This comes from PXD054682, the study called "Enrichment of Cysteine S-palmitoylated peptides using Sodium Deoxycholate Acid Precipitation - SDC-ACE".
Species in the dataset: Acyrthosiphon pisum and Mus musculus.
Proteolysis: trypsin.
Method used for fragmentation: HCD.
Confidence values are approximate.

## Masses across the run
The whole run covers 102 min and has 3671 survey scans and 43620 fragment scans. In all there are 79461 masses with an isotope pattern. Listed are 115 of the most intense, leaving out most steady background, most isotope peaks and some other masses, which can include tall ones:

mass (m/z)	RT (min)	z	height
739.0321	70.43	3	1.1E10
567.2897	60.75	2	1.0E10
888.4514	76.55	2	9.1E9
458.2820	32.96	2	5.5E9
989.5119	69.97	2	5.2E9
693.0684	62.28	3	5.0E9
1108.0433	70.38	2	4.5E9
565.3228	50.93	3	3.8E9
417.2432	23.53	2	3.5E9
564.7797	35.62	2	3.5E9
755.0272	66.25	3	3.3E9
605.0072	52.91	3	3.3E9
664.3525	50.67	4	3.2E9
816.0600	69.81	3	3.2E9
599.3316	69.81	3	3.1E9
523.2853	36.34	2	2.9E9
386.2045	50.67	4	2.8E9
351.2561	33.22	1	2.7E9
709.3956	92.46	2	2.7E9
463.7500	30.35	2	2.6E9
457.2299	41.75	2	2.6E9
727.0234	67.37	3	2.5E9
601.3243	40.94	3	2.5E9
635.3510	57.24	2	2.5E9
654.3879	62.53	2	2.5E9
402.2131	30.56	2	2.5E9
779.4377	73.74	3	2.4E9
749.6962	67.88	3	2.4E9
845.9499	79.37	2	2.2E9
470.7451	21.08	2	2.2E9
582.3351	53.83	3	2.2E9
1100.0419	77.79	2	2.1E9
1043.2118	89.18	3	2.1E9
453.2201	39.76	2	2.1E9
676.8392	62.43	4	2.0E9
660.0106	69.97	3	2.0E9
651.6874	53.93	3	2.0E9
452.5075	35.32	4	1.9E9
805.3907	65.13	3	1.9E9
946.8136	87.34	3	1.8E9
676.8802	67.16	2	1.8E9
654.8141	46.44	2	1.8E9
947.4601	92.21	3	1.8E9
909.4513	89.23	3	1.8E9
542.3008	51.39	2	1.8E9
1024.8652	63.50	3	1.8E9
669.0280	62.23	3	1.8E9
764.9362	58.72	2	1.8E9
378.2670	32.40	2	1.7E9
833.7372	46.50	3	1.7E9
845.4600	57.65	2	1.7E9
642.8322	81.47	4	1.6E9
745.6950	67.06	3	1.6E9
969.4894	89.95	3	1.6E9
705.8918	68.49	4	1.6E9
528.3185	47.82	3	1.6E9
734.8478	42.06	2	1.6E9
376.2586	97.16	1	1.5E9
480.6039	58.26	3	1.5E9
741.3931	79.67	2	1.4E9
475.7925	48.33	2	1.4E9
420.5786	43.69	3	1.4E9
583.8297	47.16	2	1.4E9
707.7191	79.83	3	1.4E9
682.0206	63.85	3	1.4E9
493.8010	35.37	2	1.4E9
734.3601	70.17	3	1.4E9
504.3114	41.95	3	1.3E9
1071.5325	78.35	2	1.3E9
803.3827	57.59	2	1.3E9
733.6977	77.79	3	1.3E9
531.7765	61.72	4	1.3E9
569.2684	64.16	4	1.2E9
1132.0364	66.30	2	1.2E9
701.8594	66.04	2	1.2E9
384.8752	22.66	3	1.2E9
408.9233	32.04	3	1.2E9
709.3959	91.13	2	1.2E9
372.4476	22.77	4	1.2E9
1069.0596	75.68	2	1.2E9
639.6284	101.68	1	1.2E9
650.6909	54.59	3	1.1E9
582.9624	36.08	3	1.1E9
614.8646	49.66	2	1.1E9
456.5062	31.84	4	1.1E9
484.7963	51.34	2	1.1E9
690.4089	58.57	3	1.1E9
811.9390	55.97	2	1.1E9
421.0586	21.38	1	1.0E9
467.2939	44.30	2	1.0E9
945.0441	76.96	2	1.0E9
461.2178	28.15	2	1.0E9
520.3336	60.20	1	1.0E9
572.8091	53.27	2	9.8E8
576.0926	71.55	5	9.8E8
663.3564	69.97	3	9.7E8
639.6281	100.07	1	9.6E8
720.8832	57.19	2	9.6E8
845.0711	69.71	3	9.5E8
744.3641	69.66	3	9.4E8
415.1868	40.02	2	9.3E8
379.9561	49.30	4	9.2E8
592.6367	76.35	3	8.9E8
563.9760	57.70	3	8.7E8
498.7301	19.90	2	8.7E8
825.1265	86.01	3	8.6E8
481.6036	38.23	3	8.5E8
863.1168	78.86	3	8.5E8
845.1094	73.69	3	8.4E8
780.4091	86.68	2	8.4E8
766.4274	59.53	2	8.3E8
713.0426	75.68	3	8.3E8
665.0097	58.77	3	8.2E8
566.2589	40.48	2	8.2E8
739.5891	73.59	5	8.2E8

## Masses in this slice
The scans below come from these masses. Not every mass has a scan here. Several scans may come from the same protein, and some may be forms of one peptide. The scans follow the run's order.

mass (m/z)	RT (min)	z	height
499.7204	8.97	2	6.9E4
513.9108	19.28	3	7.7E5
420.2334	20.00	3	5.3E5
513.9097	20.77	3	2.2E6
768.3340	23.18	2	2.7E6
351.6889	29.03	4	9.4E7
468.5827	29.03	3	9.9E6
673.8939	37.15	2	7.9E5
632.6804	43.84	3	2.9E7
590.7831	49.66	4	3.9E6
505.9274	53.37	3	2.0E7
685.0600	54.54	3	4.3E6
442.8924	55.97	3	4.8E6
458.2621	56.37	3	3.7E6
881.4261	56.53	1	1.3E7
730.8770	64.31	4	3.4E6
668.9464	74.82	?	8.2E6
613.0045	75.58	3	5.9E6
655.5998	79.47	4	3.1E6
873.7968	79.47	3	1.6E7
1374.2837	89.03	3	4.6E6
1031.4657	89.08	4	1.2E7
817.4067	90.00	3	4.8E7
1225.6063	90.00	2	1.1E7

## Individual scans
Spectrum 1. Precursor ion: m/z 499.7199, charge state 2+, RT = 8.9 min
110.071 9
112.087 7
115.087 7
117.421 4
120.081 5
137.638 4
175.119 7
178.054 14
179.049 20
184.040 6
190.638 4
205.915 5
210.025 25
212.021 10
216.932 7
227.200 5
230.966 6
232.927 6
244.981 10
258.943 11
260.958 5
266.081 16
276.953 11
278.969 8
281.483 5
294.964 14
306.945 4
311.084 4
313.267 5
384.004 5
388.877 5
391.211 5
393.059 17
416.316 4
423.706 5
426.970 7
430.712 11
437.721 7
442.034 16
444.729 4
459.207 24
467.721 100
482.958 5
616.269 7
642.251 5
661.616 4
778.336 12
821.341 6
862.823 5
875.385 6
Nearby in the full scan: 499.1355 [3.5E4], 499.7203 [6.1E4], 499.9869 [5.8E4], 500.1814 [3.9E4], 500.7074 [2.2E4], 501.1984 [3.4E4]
Identified fragments: no assignments
What it could be: no peptide assigned

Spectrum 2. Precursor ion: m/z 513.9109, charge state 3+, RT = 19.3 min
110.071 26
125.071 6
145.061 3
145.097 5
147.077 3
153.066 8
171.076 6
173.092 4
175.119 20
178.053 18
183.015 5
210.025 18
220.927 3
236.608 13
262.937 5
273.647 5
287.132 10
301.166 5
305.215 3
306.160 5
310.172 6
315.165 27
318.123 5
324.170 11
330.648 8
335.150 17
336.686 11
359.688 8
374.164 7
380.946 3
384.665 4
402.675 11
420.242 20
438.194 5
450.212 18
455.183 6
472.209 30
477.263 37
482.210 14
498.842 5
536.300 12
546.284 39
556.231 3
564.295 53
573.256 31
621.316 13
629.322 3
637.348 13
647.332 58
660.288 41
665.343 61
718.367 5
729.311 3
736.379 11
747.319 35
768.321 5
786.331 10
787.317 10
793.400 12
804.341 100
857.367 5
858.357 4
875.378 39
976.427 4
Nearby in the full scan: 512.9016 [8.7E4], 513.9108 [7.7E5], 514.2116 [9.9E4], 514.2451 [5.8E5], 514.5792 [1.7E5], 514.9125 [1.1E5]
Identified fragments:
175.119: y1 +R
335.150: y2 +C(cam)
472.209: y3 +H
236.608: y3++
573.256: y4 +T
287.132: y4++
660.288: y5 +S
330.648: y5++
747.319: y6 +S
374.164: y6++
804.341: y7 +G
402.675: y7++
875.378: y8 +A
438.194: y8++
976.427: y9 +T
420.242: b1 +(tmtpro)-N(deam)
477.263: b2 +G
564.295: b3 +S
665.343: b4 +T
736.379: b5 +A
793.400: b6 +G
318.123: y2-NH3
455.183: y3-NH3
556.231: y4-NH3
729.311: y6-H2O
786.331: y7-H2O
787.317: y7-NH3
857.367: y8-H2O
858.357: y8-NH3
546.284: b3-H2O
647.332: b4-H2O
718.367: b5-H2O
536.300: a3
637.348: a4
145.061: int. GS
145.097: int. TA-CO
173.092: int. TA
110.071: imm H
305.215: tag ion
What it could be:
1) (tmtpro)-N(deam)GSTAGSSTHC(cam)R - confident
From: DnaJ homolog subfamily B member 14 (Dnajb14, Q149L6)

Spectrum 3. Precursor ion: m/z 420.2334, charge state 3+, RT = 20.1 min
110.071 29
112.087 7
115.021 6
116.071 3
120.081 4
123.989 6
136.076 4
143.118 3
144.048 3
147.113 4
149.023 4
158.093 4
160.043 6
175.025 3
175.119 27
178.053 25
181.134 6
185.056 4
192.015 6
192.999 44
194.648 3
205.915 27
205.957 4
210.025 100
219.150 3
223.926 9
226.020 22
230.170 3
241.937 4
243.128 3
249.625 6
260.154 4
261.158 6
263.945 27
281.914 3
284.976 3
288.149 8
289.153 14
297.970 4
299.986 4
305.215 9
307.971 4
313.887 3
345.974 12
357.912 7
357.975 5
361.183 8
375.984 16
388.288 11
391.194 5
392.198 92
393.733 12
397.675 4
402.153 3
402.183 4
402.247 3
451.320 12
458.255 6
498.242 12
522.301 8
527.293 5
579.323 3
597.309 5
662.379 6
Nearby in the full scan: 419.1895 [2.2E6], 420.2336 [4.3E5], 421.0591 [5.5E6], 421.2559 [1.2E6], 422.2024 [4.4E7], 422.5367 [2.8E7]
Identified fragments:
175.119: y1 +R
361.183: y3 +GE
498.242: y4 +H
249.625: y4++
597.309: y5 +V
662.379: b3 +DNK(tmtpro)
158.093: y1-NH3
110.071: imm H
112.087: imm R-NH3
305.215: tag ion
What it could be:
1) DNK(tmtpro)VHGER - possible
From: Threonine--tRNA ligase 1, cytoplasmic (Tars1, Q9D0R2), if the peptide is right

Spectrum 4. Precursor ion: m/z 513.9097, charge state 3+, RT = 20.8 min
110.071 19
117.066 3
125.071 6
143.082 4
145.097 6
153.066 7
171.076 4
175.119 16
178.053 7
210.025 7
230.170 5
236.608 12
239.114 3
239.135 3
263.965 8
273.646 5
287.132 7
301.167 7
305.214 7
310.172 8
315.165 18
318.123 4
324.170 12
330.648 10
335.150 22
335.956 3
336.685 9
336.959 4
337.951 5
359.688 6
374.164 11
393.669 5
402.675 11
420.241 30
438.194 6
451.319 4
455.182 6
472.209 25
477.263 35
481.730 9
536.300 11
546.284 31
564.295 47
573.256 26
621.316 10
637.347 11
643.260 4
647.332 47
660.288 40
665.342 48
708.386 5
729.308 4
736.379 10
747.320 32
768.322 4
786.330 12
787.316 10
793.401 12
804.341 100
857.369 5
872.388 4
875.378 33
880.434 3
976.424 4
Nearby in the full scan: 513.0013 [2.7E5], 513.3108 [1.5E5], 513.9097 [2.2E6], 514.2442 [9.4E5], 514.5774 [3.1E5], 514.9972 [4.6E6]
The same precursor as scan 2. The peaks in common include scan 2's y5++, y6, y6++, y7, y7++, y8, y8++ and y9.
Identified fragments:
175.119: y1 +R
335.150: y2 +C(cam)
472.209: y3 +H
236.608: y3++
573.256: y4 +T
287.132: y4++
660.288: y5 +S
330.648: y5++
747.320: y6 +S
374.164: y6++
804.341: y7 +G
402.675: y7++
875.378: y8 +A
438.194: y8++
976.424: y9 +T
420.241: b1 +(tmtpro)-N(deam)
477.263: b2 +G
564.295: b3 +S
665.342: b4 +T
736.379: b5 +A
793.401: b6 +G
880.434: b7 +S
318.123: y2-NH3
455.182: y3-NH3
643.260: y5-NH3
729.308: y6-H2O
786.330: y7-H2O
787.316: y7-NH3
393.669: y7-H2O++
857.369: y8-H2O
546.284: b3-H2O
647.332: b4-H2O
536.300: a3
637.347: a4
708.386: a5
239.114: int. TH
110.071: imm H
305.214: tag ion
What it could be:
1) (tmtpro)-N(deam)GSTAGSSTHC(cam)R - confident
From: DnaJ homolog subfamily B member 14 (Dnajb14, Q149L6)

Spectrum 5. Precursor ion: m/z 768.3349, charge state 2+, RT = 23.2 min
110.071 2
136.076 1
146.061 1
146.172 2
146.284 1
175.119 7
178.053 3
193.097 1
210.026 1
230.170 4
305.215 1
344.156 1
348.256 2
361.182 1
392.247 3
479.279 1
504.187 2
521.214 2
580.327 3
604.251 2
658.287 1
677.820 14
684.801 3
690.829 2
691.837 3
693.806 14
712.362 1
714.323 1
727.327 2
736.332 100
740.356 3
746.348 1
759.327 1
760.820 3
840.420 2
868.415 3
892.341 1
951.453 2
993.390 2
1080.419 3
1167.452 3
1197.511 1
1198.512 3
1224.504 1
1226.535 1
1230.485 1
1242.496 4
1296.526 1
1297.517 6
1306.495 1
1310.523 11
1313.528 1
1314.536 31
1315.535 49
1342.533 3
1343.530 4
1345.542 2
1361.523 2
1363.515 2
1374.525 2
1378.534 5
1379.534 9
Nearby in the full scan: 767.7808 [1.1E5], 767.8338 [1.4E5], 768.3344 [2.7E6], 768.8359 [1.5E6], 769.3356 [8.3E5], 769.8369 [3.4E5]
Identified fragments:
175.119: y1 +R
361.182: y3 +GE
521.214: y4 +C(cam)
392.247: b1 +(tmtpro)-S
479.279: b2 +S
580.327: b3 +T
740.356: b4 +C(cam)
868.415: b5 +Q
344.156: y3-NH3
504.187: y4-NH3
604.251: y5-CH4SO
892.341: y7-CH4SO
993.390: y8-CH4SO
1080.419: y9-CH4SO
951.453: b6-CH4SO
1343.530: b9-H2O
712.362: a4
840.420: a5
736.332: prec-CH4SO++
759.327: prec-H2O++
305.215: tag ion
What it could be:
1) (tmtpro)-SSTC(cam)QM(ox)C(cam)GER - probable
From: Tetraspanin-31 (Tspan31, Q9CQ88)

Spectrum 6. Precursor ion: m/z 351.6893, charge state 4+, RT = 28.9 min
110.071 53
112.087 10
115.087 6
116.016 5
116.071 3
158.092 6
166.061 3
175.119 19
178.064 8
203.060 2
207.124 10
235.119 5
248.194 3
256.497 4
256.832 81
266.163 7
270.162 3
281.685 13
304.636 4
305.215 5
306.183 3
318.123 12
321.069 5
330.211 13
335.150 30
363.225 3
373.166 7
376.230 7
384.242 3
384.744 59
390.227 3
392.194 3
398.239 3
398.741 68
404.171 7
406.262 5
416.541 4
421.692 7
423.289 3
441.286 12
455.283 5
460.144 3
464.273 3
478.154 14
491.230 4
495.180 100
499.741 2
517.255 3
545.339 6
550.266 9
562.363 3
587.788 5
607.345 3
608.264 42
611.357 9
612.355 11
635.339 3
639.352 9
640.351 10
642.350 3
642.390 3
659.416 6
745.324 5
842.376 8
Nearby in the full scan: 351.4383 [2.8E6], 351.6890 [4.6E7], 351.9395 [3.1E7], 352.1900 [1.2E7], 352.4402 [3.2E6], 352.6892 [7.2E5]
Identified fragments:
175.119: y1 +R
335.150: y2 +C(cam)
495.180: y3 +C(cam)
608.264: y4 +L
304.636: y4++
745.324: y5 +H
373.166: y5++
842.376: y6 +P
421.692: y6++
499.741: y7++ +R
406.262: b1 +(tmtpro)-T
562.363: b2 +R
281.685: b2++
659.416: b3 +P
330.211: b3++
398.741: b4++ +H
266.163: b4+++
455.283: b5++ +L
158.092: y1-NH3
318.123: y2-NH3
478.154: y3-NH3
491.230: y7-NH3++
545.339: b2-NH3
642.390: b3-NH3
390.227: b4-NH3++
207.124: int. PH-CO
235.119: int. PH
321.069: int. C(cam)C(cam)
110.071: imm H
112.087: imm R-NH3
305.215: tag ion
What it could be:
1) (tmtpro)-TRPHLC(cam)C(cam)R - confident
From: Extracellular matrix protein 1 (Ecm1, Q61508)

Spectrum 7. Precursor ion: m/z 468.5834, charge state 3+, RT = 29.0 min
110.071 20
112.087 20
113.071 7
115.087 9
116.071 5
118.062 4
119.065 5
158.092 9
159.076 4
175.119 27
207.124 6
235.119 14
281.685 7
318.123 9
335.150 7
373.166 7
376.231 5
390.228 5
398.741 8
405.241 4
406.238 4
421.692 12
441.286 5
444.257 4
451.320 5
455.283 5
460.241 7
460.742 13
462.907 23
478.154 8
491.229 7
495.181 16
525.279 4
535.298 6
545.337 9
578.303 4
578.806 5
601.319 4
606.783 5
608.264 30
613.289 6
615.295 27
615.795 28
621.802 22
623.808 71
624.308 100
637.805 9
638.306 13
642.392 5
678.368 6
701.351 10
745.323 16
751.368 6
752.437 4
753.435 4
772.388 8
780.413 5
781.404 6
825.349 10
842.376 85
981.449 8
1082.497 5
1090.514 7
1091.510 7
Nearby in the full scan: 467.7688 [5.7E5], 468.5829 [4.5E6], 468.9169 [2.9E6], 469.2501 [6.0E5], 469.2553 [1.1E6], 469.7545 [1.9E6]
Same neutral mass as scan 6, at another charge and at about the same time. Recurring here: scan 6's y1, y2, y3, y4, y5, y5++, y6 and y6++.
Identified fragments:
175.119: y1 +R
335.150: y2 +C(cam)
495.181: y3 +C(cam)
608.264: y4 +L
745.323: y5 +H
373.166: y5++
842.376: y6 +P
421.692: y6++
281.685: b2++ +(tmtpro)-TR
398.741: b4++ +PH
455.283: b5++ +L
535.298: b6++ +C(cam)
158.092: y1-NH3
318.123: y2-NH3
478.154: y3-NH3
825.349: y6-NH3
981.449: y7-NH3
491.229: y7-NH3++
545.337: b2-NH3
642.392: b3-NH3
390.228: b4-NH3++
462.907: prec-NH3+++
207.124: int. PH-CO
235.119: int. PH
110.071: imm H
112.087: imm R-NH3
What it could be:
1) (tmtpro)-TRPHLC(cam)C(cam)R - confident
From: Extracellular matrix protein 1 (Ecm1, Q61508)

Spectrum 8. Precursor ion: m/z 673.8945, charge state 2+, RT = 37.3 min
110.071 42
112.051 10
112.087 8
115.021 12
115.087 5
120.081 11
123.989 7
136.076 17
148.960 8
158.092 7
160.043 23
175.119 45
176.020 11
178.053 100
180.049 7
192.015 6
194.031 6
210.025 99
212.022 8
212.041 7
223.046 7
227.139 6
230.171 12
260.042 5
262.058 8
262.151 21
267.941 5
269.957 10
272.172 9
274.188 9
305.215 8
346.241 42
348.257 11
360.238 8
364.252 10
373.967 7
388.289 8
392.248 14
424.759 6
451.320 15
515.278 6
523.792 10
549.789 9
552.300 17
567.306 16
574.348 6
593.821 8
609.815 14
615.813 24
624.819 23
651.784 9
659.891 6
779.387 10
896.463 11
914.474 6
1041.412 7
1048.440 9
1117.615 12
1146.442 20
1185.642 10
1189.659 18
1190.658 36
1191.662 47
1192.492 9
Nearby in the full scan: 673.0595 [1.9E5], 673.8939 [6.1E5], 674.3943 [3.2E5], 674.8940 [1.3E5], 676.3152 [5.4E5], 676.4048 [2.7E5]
Identified fragments: no assignments
What it could be: unidentified

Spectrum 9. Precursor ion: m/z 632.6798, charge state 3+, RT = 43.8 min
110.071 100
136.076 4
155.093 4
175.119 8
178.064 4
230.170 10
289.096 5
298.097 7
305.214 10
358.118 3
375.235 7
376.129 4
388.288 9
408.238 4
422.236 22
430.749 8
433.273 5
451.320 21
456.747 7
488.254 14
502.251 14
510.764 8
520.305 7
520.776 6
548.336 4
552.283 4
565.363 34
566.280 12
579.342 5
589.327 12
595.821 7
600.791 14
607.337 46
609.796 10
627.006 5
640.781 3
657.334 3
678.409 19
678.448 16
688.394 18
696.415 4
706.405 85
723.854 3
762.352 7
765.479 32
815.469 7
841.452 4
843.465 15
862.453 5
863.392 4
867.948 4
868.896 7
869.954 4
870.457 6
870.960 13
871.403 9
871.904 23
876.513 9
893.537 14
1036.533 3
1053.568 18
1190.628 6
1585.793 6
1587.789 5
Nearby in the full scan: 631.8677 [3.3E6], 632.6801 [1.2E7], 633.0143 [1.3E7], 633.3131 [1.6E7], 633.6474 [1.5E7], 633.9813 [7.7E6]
Identified fragments:
451.320: y1 +K(tmtpro)
565.363: y2 +N
678.448: y3 +L
765.479: y4 +S
893.537: y5 +Q
1053.568: y6 +C(cam)
1190.628: y7 +H
595.821: y7++
433.273: b2 +(tmtpro)-GA
520.305: b3 +S
607.337: b4 +S
706.405: b5 +V
843.465: b6 +H
422.236: b6++
502.251: b7++ +C(cam)
566.280: b8++ +Q
609.796: b9++ +S
548.336: y2-NH3
876.513: y5-NH3
1036.533: y6-NH3
589.327: b4-H2O
688.394: b5-H2O
600.791: b9-H2O++
657.334: b10-H2O++
579.342: a4
678.409: a5
815.469: a6
627.006: prec-NH3+++
289.096: int. C(cam)Q
298.097: int. HC(cam)
358.118: int. C(cam)QS-H2O
376.129: int. C(cam)QS
110.071: imm H
305.214: tag ion
What it could be:
1) (tmtpro)-GASSVHC(cam)QSLNK(tmtpro) - confident
From: Complement component receptor 1-like protein (Cr1l, Q64735)

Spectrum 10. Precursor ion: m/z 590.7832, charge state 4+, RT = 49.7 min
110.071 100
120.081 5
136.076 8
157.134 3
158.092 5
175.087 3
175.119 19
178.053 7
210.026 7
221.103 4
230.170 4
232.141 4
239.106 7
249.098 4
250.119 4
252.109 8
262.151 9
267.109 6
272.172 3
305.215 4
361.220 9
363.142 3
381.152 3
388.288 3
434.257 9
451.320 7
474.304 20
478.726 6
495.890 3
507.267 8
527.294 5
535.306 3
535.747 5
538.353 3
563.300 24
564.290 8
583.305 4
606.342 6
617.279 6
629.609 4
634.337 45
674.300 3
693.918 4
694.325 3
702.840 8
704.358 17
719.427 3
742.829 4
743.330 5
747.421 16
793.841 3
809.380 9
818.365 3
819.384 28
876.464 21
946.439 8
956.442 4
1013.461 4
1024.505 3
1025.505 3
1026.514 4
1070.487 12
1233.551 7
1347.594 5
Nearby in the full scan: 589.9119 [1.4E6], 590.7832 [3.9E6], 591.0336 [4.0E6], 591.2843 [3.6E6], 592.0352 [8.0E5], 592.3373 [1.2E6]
Identified fragments:
175.119: y1 +R
361.220: y3 +SV
474.304: y4 +L
704.358: y6 +DD
819.384: y7 +D
956.442: y8 +H
478.726: y8++
1013.461: y9 +G
1070.487: y10 +G
535.747: y10++
1233.551: y11 +Y
617.279: y11++
1347.594: y12 +N
674.300: y12++
742.829: y13++ +H
434.257: b1 +(tmtpro)-E
563.300: b2 +E
634.337: b3 +A
747.421: b4 +I
876.464: b5 +E
507.267: b6++ +H
564.290: b7++ +N
702.840: b10++ +YGG
629.609: b14+++
158.092: y1-NH3
694.325: b10-NH3++
535.306: a2
606.342: a3
719.427: a4
249.098: int. EH-H2O
252.109: int. HN
267.109: int. EH
363.142: int. EHN-H2O
381.152: int. EHN
110.071: imm H
136.076: imm Y
305.215: tag ion
743.330: y13++ M+1
What it could be:
1) (tmtpro)-EEAIEHNYGGHDDDLSVR - confident
From: Ubiquitin carboxyl-terminal hydrolase 7 (Usp7, Q6A4J8)

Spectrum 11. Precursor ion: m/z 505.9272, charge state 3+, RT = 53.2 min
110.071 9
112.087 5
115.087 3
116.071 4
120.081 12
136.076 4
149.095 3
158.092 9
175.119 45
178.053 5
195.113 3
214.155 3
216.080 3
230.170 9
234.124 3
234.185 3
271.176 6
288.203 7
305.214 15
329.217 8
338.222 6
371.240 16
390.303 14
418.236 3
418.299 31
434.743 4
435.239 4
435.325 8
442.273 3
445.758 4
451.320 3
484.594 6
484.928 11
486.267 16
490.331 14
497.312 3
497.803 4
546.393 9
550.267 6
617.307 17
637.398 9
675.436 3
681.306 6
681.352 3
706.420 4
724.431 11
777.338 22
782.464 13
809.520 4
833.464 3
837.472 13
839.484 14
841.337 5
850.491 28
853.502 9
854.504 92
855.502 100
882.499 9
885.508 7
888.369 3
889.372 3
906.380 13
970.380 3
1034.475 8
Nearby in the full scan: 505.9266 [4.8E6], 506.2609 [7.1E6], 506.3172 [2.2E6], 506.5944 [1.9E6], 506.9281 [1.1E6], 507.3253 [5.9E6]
Identified fragments: no assignments
What it could be: no peptide assigned

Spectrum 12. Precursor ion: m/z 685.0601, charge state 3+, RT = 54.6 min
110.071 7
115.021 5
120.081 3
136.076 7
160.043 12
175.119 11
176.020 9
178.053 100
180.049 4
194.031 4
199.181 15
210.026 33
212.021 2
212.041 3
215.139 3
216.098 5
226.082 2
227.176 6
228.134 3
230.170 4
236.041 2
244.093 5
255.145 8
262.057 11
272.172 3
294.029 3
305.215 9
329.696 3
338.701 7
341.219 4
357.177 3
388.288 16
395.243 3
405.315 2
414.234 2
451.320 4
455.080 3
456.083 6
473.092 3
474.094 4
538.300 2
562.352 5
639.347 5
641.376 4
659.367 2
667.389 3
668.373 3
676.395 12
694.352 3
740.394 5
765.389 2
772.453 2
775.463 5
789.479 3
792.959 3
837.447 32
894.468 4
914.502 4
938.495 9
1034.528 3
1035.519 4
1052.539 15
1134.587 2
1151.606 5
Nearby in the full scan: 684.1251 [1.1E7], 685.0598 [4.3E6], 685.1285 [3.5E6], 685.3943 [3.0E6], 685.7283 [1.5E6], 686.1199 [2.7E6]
Identified fragments:
175.119: y1 +R
538.300: y4 +TVY
639.347: y5 +T
740.394: y6 +T
837.447: y7 +P
938.495: y8 +T
1052.539: y9 +N
1151.606: y10 +V
227.176: b2 +IL
341.219: b3 +N
1034.528: y9-H2O
1035.519: y9-NH3
1134.587: y10-NH3
199.181: a2
357.177: int. LNE
676.395: int. NEK(tmtpro)
775.463: int. NEK(tmtpro)V
789.479: int. LNEK(tmtpro)
136.076: imm Y
305.215: tag ion
What it could be:
1) ILNEK(tmtpro)VNTPTTTVYR - confident
From: Threonine--tRNA ligase 1, cytoplasmic (Tars1, Q9D0R2)

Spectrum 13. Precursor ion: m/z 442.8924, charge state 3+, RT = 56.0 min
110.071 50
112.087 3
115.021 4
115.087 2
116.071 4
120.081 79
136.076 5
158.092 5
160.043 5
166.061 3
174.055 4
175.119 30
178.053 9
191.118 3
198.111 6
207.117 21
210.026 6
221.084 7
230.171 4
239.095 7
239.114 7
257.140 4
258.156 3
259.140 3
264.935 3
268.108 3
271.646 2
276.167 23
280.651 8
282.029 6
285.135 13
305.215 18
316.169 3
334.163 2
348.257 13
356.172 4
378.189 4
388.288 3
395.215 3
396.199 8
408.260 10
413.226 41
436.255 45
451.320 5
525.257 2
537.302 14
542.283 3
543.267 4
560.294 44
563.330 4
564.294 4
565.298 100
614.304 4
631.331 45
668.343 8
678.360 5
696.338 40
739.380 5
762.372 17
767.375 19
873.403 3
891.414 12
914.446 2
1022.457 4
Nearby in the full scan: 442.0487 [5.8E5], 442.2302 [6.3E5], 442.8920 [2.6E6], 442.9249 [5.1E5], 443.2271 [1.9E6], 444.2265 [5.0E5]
Identified fragments:
175.119: y1 +R
276.167: y2 +T
413.226: y3 +H
207.117: y3++
560.294: y4 +F
280.651: y4++
631.331: y5 +A
316.169: y5++
762.372: y6 +M
891.414: y7 +E
436.255: b1 +(tmtpro)-M
565.298: b2 +E
696.338: b3 +M
767.375: b4 +A
914.446: b5 +F
158.092: y1-NH3
258.156: y2-H2O
259.140: y2-NH3
395.215: y3-H2O
396.199: y3-NH3
198.111: y3-H2O++
542.283: y4-H2O
543.267: y4-NH3
271.646: y4-H2O++
614.304: y5-NH3
873.403: y7-H2O
408.260: a1
537.302: a2
668.343: a3
739.380: a4
239.114: int. HT
257.140: int. FH-CO
285.135: int. FH
356.172: int. AFH
110.071: imm H
112.087: imm R-NH3
120.081: imm F
305.215: tag ion
What it could be:
1) (tmtpro)-MEMAFHTR - confident
From: Neurolysin, mitochondrial (Nln, Q91YP2)

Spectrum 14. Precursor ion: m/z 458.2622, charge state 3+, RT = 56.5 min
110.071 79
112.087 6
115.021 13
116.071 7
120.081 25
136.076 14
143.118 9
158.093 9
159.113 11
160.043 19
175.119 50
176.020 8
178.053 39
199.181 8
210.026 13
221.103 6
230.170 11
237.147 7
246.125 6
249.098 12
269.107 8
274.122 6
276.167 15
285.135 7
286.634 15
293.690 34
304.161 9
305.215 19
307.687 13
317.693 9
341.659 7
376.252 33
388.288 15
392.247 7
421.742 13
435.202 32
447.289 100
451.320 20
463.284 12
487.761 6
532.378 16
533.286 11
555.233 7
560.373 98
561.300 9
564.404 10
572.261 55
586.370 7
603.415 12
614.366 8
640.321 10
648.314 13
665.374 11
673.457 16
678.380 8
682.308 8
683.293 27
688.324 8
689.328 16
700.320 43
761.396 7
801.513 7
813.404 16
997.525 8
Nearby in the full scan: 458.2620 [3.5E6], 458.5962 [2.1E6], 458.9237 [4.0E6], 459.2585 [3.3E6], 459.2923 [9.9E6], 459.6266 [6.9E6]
Identified fragments:
175.119: y1 +R
304.161: y2 +E
435.202: y3 +M
572.261: y4 +H
286.634: y4++
700.320: y5 +Q
813.404: y6 +I
997.525: y8 +AL
376.252: b1 +(tmtpro)-A
447.289: b2 +A
560.373: b3 +L
673.457: b4 +I
801.513: b5 +Q
158.093: y1-NH3
555.233: y4-NH3
682.308: y5-H2O
683.293: y5-NH3
341.659: y5-H2O++
532.378: a3
269.107: int. HM
110.071: imm H
112.087: imm R-NH3
305.215: tag ion
What it could be:
1) (tmtpro)-AALIQHMER - confident
From: Alanine--glyoxylate aminotransferase 2, mitochondrial (Agxt2, Q3UEG6)

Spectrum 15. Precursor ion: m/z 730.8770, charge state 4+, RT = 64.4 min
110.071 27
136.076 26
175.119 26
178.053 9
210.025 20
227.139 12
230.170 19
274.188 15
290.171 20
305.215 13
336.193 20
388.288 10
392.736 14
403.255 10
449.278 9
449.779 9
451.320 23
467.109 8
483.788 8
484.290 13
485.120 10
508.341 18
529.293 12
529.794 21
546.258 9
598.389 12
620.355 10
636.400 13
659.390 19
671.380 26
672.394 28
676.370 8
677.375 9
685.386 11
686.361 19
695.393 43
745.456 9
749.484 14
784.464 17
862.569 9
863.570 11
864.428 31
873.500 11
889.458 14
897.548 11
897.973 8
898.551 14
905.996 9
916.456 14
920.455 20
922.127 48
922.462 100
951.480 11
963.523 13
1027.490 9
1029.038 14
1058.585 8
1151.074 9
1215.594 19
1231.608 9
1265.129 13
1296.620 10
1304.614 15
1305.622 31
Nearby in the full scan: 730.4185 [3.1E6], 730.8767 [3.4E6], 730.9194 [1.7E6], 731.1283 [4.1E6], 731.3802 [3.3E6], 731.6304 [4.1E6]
Identified fragments:
175.119: y1 +R
897.973: y11++
1029.038: y13++ +YV
686.361: y13+++
1151.074: y15++ +ED
1215.594: y16++ +E
1265.129: y17++ +V
620.355: b3 +(tmtpro)-SVE
864.428: b5 +ED
1027.490: b6 +Y
889.458: y11-NH3++
136.076: imm Y
305.215: tag ion
What it could be:
1) (tmtpro)-SVEEDYVTNIRNNC(cam)WK(tmtpro)ER - probable
From: DnaJ homolog subfamily B member 14 (Dnajb14, Q149L6)

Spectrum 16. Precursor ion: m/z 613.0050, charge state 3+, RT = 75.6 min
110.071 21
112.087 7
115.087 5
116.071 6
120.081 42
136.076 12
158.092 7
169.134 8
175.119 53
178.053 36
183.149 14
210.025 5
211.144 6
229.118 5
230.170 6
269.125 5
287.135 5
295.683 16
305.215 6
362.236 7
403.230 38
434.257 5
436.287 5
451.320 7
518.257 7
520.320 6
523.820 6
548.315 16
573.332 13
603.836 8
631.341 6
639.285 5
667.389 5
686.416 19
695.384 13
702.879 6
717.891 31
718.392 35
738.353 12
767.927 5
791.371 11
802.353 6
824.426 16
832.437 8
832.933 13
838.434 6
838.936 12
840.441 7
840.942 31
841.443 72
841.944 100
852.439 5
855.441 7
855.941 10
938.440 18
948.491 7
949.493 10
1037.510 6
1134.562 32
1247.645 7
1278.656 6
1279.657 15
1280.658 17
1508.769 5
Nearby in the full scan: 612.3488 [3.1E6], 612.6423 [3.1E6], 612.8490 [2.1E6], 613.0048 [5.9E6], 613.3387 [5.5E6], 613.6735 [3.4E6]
Identified fragments:
175.119: y1 +R
403.230: y3 +VE
518.257: y4 +D
631.341: y5 +I
791.371: y6 +C(cam)
938.440: y7 +F
1037.510: y8 +V
1134.562: y9 +P
1247.645: y10 +I
434.257: b1 +(tmtpro)-E
295.683: b2++ +R
523.820: b6++
603.836: b7++ +C(cam)
717.891: b9++ +ID
158.092: y1-NH3
287.135: y2-NH3
573.332: b2-NH3
686.416: b3-NH3
112.087: imm R-NH3
120.081: imm F
305.215: tag ion
718.392: b9++ M+1
What it could be:
1) (tmtpro)-ERIPVFC(cam)IDVER - confident
From: Sorting nexin-14 (Snx14, Q8BHY8)

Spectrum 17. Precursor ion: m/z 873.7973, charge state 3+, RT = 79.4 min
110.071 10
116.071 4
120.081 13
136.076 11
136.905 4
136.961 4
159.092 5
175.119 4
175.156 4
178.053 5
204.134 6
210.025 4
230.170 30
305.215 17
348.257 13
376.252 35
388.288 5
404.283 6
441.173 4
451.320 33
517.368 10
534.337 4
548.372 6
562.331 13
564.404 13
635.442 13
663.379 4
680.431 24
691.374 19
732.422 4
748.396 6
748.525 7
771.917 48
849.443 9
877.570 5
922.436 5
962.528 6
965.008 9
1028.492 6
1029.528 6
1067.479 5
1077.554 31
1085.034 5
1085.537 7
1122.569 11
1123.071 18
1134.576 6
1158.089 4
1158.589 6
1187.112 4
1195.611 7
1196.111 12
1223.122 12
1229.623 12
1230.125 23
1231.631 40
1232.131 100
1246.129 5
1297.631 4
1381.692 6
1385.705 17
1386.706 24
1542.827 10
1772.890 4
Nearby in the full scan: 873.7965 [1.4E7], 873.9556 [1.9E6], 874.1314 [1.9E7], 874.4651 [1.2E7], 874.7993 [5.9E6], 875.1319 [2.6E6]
Identified fragments:
451.320: y1 +K(tmtpro)
564.404: y2 +I
635.442: y3 +A
748.525: y4 +L
877.570: y5 +E
1542.827: y10
771.917: y10++
965.008: y14++
1029.528: y15++ +E
1122.569: y16++ +W
376.252: b1 +(tmtpro)-A
562.331: b2 +W
691.374: b3 +E
748.396: b4 +G
849.443: b5 +T
962.528: b6 +L
1077.554: b7 +D
1134.576: b8 +G
1297.631: b9 +Y
1028.492: b15++
1085.034: b16++ +I
348.257: a1
534.337: a2
663.379: a3
136.076: imm Y
159.092: imm W
305.215: tag ion
1085.537: b16++ M+1
1123.071: y16++ M+1
What it could be:
1) (tmtpro)-AWEGTLDGYC(cam)ERELAIK(tmtpro) - confident
From: Extracellular matrix protein 1 (Ecm1, Q61508)

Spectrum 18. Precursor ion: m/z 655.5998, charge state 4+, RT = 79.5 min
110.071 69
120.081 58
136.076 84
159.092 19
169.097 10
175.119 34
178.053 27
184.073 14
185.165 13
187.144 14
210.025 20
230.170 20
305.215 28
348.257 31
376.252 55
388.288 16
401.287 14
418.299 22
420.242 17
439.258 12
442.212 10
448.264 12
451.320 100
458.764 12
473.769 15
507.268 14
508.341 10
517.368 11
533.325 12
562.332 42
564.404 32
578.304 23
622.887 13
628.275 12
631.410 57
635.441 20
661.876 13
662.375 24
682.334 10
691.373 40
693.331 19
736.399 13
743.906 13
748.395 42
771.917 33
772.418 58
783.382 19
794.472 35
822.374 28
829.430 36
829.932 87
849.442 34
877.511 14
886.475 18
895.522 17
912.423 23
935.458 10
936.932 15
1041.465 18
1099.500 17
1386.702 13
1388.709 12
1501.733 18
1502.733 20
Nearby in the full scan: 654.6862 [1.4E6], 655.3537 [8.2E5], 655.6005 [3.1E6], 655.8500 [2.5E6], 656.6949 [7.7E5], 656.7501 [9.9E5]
Same neutral mass as scan 17, in a different charge state and at about the same time. Recurring here: scan 17's b2, b3, b4, b5, y1, y2, y3 and y10++.
Identified fragments:
451.320: y1 +K(tmtpro)
564.404: y2 +I
635.441: y3 +A
661.876: y8++
771.917: y10++ +GY
829.430: y11++ +D
376.252: b1 +(tmtpro)-A
562.332: b2 +W
691.373: b3 +E
748.395: b4 +G
849.442: b5 +T
348.257: a1
136.076: imm Y
159.092: imm W
305.215: tag ion
772.418: y10++ M+1
What it could be:
1) (tmtpro)-AWEGTLDGYC(cam)ERELAIK(tmtpro) - confident
From: Extracellular matrix protein 1 (Ecm1, Q61508)

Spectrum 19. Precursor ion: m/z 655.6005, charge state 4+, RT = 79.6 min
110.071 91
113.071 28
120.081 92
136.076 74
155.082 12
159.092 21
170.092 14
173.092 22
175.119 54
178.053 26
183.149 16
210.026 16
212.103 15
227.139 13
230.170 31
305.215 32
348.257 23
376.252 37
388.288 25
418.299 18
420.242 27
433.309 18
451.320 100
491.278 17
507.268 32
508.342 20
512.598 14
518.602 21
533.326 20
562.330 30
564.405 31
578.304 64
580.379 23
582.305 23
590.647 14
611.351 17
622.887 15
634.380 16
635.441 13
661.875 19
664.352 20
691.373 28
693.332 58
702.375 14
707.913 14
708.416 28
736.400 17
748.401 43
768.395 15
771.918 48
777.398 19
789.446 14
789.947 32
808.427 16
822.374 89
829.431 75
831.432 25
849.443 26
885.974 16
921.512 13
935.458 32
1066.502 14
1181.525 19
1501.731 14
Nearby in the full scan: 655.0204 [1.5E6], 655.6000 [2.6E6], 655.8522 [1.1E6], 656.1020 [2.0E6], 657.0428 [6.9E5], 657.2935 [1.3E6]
The same precursor as scan 18 and at about the same time. Recurring here: scan 18's b4, b5, y1, y2, y3, y8++, y10++ and y11++.
Identified fragments:
451.320: y1 +K(tmtpro)
564.405: y2 +I
635.441: y3 +A
661.875: y8++
771.918: y10++ +GY
829.431: y11++ +D
885.974: y12++ +L
376.252: b1 +(tmtpro)-A
562.330: b2 +W
691.373: b3 +E
748.401: b4 +G
849.443: b5 +T
433.309: y1-H2O
831.432: b5-H2O
348.257: a1
136.076: imm Y
159.092: imm W
305.215: tag ion
What it could be:
1) (tmtpro)-AWEGTLDGYC(cam)ERELAIK(tmtpro) - confident
From: Extracellular matrix protein 1 (Ecm1, Q61508)

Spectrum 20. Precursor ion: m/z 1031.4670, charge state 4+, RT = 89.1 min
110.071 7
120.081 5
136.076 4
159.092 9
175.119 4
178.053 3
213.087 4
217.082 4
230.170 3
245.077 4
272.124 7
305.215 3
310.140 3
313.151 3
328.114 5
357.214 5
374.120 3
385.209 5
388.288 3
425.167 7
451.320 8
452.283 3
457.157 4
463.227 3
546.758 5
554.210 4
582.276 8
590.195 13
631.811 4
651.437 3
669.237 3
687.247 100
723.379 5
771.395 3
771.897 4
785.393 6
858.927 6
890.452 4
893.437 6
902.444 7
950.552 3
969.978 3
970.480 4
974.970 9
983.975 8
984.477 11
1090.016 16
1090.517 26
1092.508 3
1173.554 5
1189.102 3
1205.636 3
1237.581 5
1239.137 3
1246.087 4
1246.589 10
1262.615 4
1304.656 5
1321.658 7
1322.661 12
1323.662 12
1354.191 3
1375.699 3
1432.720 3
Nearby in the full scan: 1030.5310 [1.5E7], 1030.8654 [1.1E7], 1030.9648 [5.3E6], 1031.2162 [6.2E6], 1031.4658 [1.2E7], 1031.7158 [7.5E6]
Identified fragments:
590.195: y5
687.247: y6 +P
452.283: b1 +(tmtpro)-F
890.452: b4 +WHD
1092.508: b6 +SD
546.758: b6++
582.276: b7++ +A
1262.615: b8 +V
631.811: b8++
1375.699: b9 +L
1432.720: b10 +G
785.393: b11++ +H
858.927: b12++ +F
902.444: b13++ +S
983.975: b14++ +Y
1090.016: b16++ +PD
1246.087: b19++ +PSQ
245.077: y2-H2O
669.237: y6-H2O
893.437: b13-H2O++
974.970: b14-H2O++
1237.581: b19-NH3++
213.087: int. PD
217.082: int. TD
310.140: int. PDP
313.151: int. PSQ
328.114: int. PDD
374.120: int. DEE
425.167: int. PPDD
457.157: int. PDDE
554.210: int. PPDDE
110.071: imm H
120.081: imm F
136.076: imm Y
159.092: imm W
305.215: tag ion
984.477: b14++ M+1
1090.517: b16++ M+1
1246.589: b19++ M+1
What it could be:
1) (tmtpro)-FWHDSDAVLGHFSYPDPSQWTDEELGIPPDDED as its M+2 isotope - probable
From: NADH dehydrogenase [ubiquinone] 1 beta subcomplex subunit 2, mitochondrial (Ndufb2, Q9CPU2)

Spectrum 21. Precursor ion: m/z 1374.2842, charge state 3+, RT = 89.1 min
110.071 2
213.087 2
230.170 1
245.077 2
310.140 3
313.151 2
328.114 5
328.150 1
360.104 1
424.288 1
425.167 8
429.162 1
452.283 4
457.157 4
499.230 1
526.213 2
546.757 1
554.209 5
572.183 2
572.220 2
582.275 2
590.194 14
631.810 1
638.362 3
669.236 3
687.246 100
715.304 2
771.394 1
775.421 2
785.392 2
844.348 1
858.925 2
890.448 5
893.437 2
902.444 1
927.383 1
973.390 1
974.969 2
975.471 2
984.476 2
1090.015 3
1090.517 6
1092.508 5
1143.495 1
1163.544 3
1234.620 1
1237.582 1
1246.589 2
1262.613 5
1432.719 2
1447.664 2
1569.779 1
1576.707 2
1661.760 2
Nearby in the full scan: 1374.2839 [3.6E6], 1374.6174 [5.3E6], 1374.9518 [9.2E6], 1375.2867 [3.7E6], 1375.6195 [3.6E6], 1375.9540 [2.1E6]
Identified fragments:
590.194: y5
687.246: y6 +P
452.283: b1 +(tmtpro)-F
638.362: b2 +W
775.421: b3 +H
890.448: b4 +D
1092.508: b6 +SD
546.757: b6++
1163.544: b7 +A
582.275: b7++
1262.613: b8 +V
631.810: b8++
1432.719: b10 +LG
1569.779: b11 +H
785.392: b11++
858.925: b12++ +F
902.444: b13++ +S
1090.015: b16++ +YPD
245.077: y2-H2O
360.104: y3-H2O
572.183: y5-H2O
669.236: y6-H2O
893.437: b13-H2O++
974.969: b14-H2O++
1237.582: b19-NH3++
424.288: a1
1234.620: a8
213.087: int. PD
310.140: int. PDP
313.151: int. PSQ
328.114: int. PDD
425.167: int. PPDD
457.157: int. PDDE
499.230: int. PSQW
554.209: int. PPDDE
715.304: int. PSQWTD
110.071: imm H
975.471: b14-H2O++ M+1
1090.517: b16++ M+1
What it could be:
1) (tmtpro)-FWHDSDAVLGHFSYPDPSQWTDEELGIPPDDED - probable
From: NADH dehydrogenase [ubiquinone] 1 beta subcomplex subunit 2, mitochondrial (Ndufb2, Q9CPU2)

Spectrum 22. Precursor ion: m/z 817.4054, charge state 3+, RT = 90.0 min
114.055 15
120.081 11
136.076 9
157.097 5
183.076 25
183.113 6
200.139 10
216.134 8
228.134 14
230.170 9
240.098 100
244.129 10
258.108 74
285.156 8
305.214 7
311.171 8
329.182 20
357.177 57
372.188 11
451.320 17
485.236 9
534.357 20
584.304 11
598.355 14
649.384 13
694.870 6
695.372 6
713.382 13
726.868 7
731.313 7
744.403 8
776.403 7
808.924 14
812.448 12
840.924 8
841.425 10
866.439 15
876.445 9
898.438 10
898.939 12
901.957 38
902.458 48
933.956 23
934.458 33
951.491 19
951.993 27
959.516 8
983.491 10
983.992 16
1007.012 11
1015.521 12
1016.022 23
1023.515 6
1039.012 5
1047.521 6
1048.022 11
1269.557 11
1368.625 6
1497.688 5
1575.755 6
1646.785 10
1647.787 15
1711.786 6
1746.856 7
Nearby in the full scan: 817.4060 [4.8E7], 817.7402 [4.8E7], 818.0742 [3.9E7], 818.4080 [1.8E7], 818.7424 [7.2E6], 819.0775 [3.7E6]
Identified fragments:
451.320: y1 +K(tmtpro)
598.355: y2 +M(ox)
713.382: y3 +D
876.445: y4 +Y
1023.515: y5 +F
726.868: y8++ +C(cam)RI
776.403: y9++ +V
840.924: y10++ +E
898.438: y11++ +D
933.956: y12++ +A
983.491: y13++ +V
1047.521: y14++ +Q
114.055: b1 +(ac)-A
258.108: b3 +SG
357.177: b4 +V
485.236: b5 +Q
584.304: b6 +V
534.357: y2-CH4SO
649.384: y3-CH4SO
695.372: y3-H2O
812.448: y4-CH4SO
959.516: y5-CH4SO
694.870: y8-CH4SO++
744.403: y9-CH4SO++
808.924: y10-CH4SO++
866.439: y11-CH4SO++
901.957: y12-CH4SO++
951.491: y13-CH4SO++
1015.521: y14-CH4SO++
1039.012: y14-NH3++
183.076: b2-H2O
240.098: b3-H2O
329.182: a4
157.097: int. GV
200.139: int. VQ-CO
228.134: int. VQ
244.129: int. SGV
285.156: int. GVQ
372.188: int. SGVQ
120.081: imm F
136.076: imm Y
305.214: tag ion
841.425: y10++ M+1
898.939: y11++ M+1
902.458: y12-CH4SO++ M+1
934.458: y12++ M+1
951.993: y13-CH4SO++ M+1
983.992: y13++ M+1
1016.022: y14-CH4SO++ M+1
1048.022: y14++ M+1
What it could be:
1) (ac)-ASGVQVADEVC(cam)RIFYDM(ox)K(tmtpro) - confident
From: Destrin (Dstn, Q9R0P5)

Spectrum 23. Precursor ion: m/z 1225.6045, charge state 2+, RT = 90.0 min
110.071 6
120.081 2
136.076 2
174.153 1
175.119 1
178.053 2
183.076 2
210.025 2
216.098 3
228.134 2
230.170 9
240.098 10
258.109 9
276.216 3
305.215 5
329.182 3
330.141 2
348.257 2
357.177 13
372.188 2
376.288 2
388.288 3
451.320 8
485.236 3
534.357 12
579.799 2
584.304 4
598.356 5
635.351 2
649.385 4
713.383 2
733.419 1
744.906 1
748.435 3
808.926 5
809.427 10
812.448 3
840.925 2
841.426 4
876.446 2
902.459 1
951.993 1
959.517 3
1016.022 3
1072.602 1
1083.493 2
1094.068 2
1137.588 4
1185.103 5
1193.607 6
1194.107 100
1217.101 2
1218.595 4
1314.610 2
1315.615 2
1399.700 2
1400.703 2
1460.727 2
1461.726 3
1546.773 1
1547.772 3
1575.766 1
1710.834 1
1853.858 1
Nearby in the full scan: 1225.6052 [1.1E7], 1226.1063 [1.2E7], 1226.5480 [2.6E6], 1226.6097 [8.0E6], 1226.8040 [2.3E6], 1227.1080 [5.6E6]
The same neutral mass as scan 22, at another charge and at about the same time. Shared peaks include scan 22's b4, b5, b6, y1, y2, y3, y4 and y10++.
Identified fragments:
451.320: y1 +K(tmtpro)
598.356: y2 +M(ox)
713.383: y3 +D
876.446: y4 +Y
840.925: y10++
258.109: b3 +(ac)-ASG
357.177: b4 +V
485.236: b5 +Q
584.304: b6 +V
1314.610: b12
534.357: y2-CH4SO
649.385: y3-CH4SO
812.448: y4-CH4SO
959.517: y5-CH4SO
1072.602: y6-CH4SO
808.926: y10-CH4SO++
183.076: b2-H2O
240.098: b3-H2O
329.182: a4
1193.607: prec-CH4SO++
1217.101: prec-NH3++
372.188: int. SGVQ
120.081: imm F
136.076: imm Y
305.215: tag ion
809.427: y10-CH4SO++ M+1
1315.615: b12 M+1
What it could be:
1) (ac)-ASGVQVADEVC(cam)RIFYDM(ox)K(tmtpro) - confident
From: Destrin (Dstn, Q9R0P5)

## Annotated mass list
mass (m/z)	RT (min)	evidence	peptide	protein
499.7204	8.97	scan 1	unlabelled	-
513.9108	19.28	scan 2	(tmtpro)-N(deam)GSTAGSSTHC(cam)R	Dnajb14
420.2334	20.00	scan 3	DNK(tmtpro)VHGER (uncertain)	Tars1, if the peptide is right
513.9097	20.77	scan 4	(tmtpro)-N(deam)GSTAGSSTHC(cam)R	Dnajb14
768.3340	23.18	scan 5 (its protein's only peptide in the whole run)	(tmtpro)-SSTC(cam)QM(ox)C(cam)GER	Tspan31 (rests on one peptide)
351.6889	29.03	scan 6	(tmtpro)-TRPHLC(cam)C(cam)R	Ecm1
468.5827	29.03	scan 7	(tmtpro)-TRPHLC(cam)C(cam)R	Ecm1
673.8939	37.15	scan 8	unlabelled	-
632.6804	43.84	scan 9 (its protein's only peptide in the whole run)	(tmtpro)-GASSVHC(cam)QSLNK(tmtpro)	Cr1l (rests on one peptide)
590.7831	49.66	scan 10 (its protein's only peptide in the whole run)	(tmtpro)-EEAIEHNYGGHDDDLSVR	Usp7 (rests on one peptide)
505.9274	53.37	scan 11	unlabelled	-
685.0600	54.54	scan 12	ILNEK(tmtpro)VNTPTTTVYR	Tars1
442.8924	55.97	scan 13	(tmtpro)-MEMAFHTR	Nln
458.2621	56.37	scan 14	(tmtpro)-AALIQHMER	Agxt2
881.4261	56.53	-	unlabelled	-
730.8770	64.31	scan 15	(tmtpro)-SVEEDYVTNIRNNC(cam)WK(tmtpro)ER	Dnajb14
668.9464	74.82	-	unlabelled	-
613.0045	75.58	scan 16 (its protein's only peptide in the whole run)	(tmtpro)-ERIPVFC(cam)IDVER	Snx14 (rests on one peptide)
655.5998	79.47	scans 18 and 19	(tmtpro)-AWEGTLDGYC(cam)ERELAIK(tmtpro)	Ecm1
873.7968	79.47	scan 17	(tmtpro)-AWEGTLDGYC(cam)ERELAIK(tmtpro)	Ecm1
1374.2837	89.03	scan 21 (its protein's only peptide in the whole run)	(tmtpro)-FWHDSDAVLGHFSYPDPSQWTDEELGIPPDDED	Ndufb2 (rests on one peptide)
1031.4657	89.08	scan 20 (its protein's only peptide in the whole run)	(tmtpro)-FWHDSDAVLGHFSYPDPSQWTDEELGIPPDDED as its M+2 isotope	Ndufb2 (rests on one peptide)
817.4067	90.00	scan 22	(ac)-ASGVQVADEVC(cam)RIFYDM(ox)K(tmtpro)	Dstn
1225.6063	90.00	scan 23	(ac)-ASGVQVADEVC(cam)RIFYDM(ox)K(tmtpro)	Dstn

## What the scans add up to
- Scans 2, 4 and 15: 2 peptides of DnaJ homolog subfamily B member 14 (Dnajb14, Q149L6). These scans cover residues 53-64 and 319-336 of its 379 residues.
- Scans 6, 7, 17, 18 and 19: 2 peptides of Extracellular matrix protein 1 (Ecm1, Q61508). These scans cover residues 272-279 and 380-396 of its 559 residues.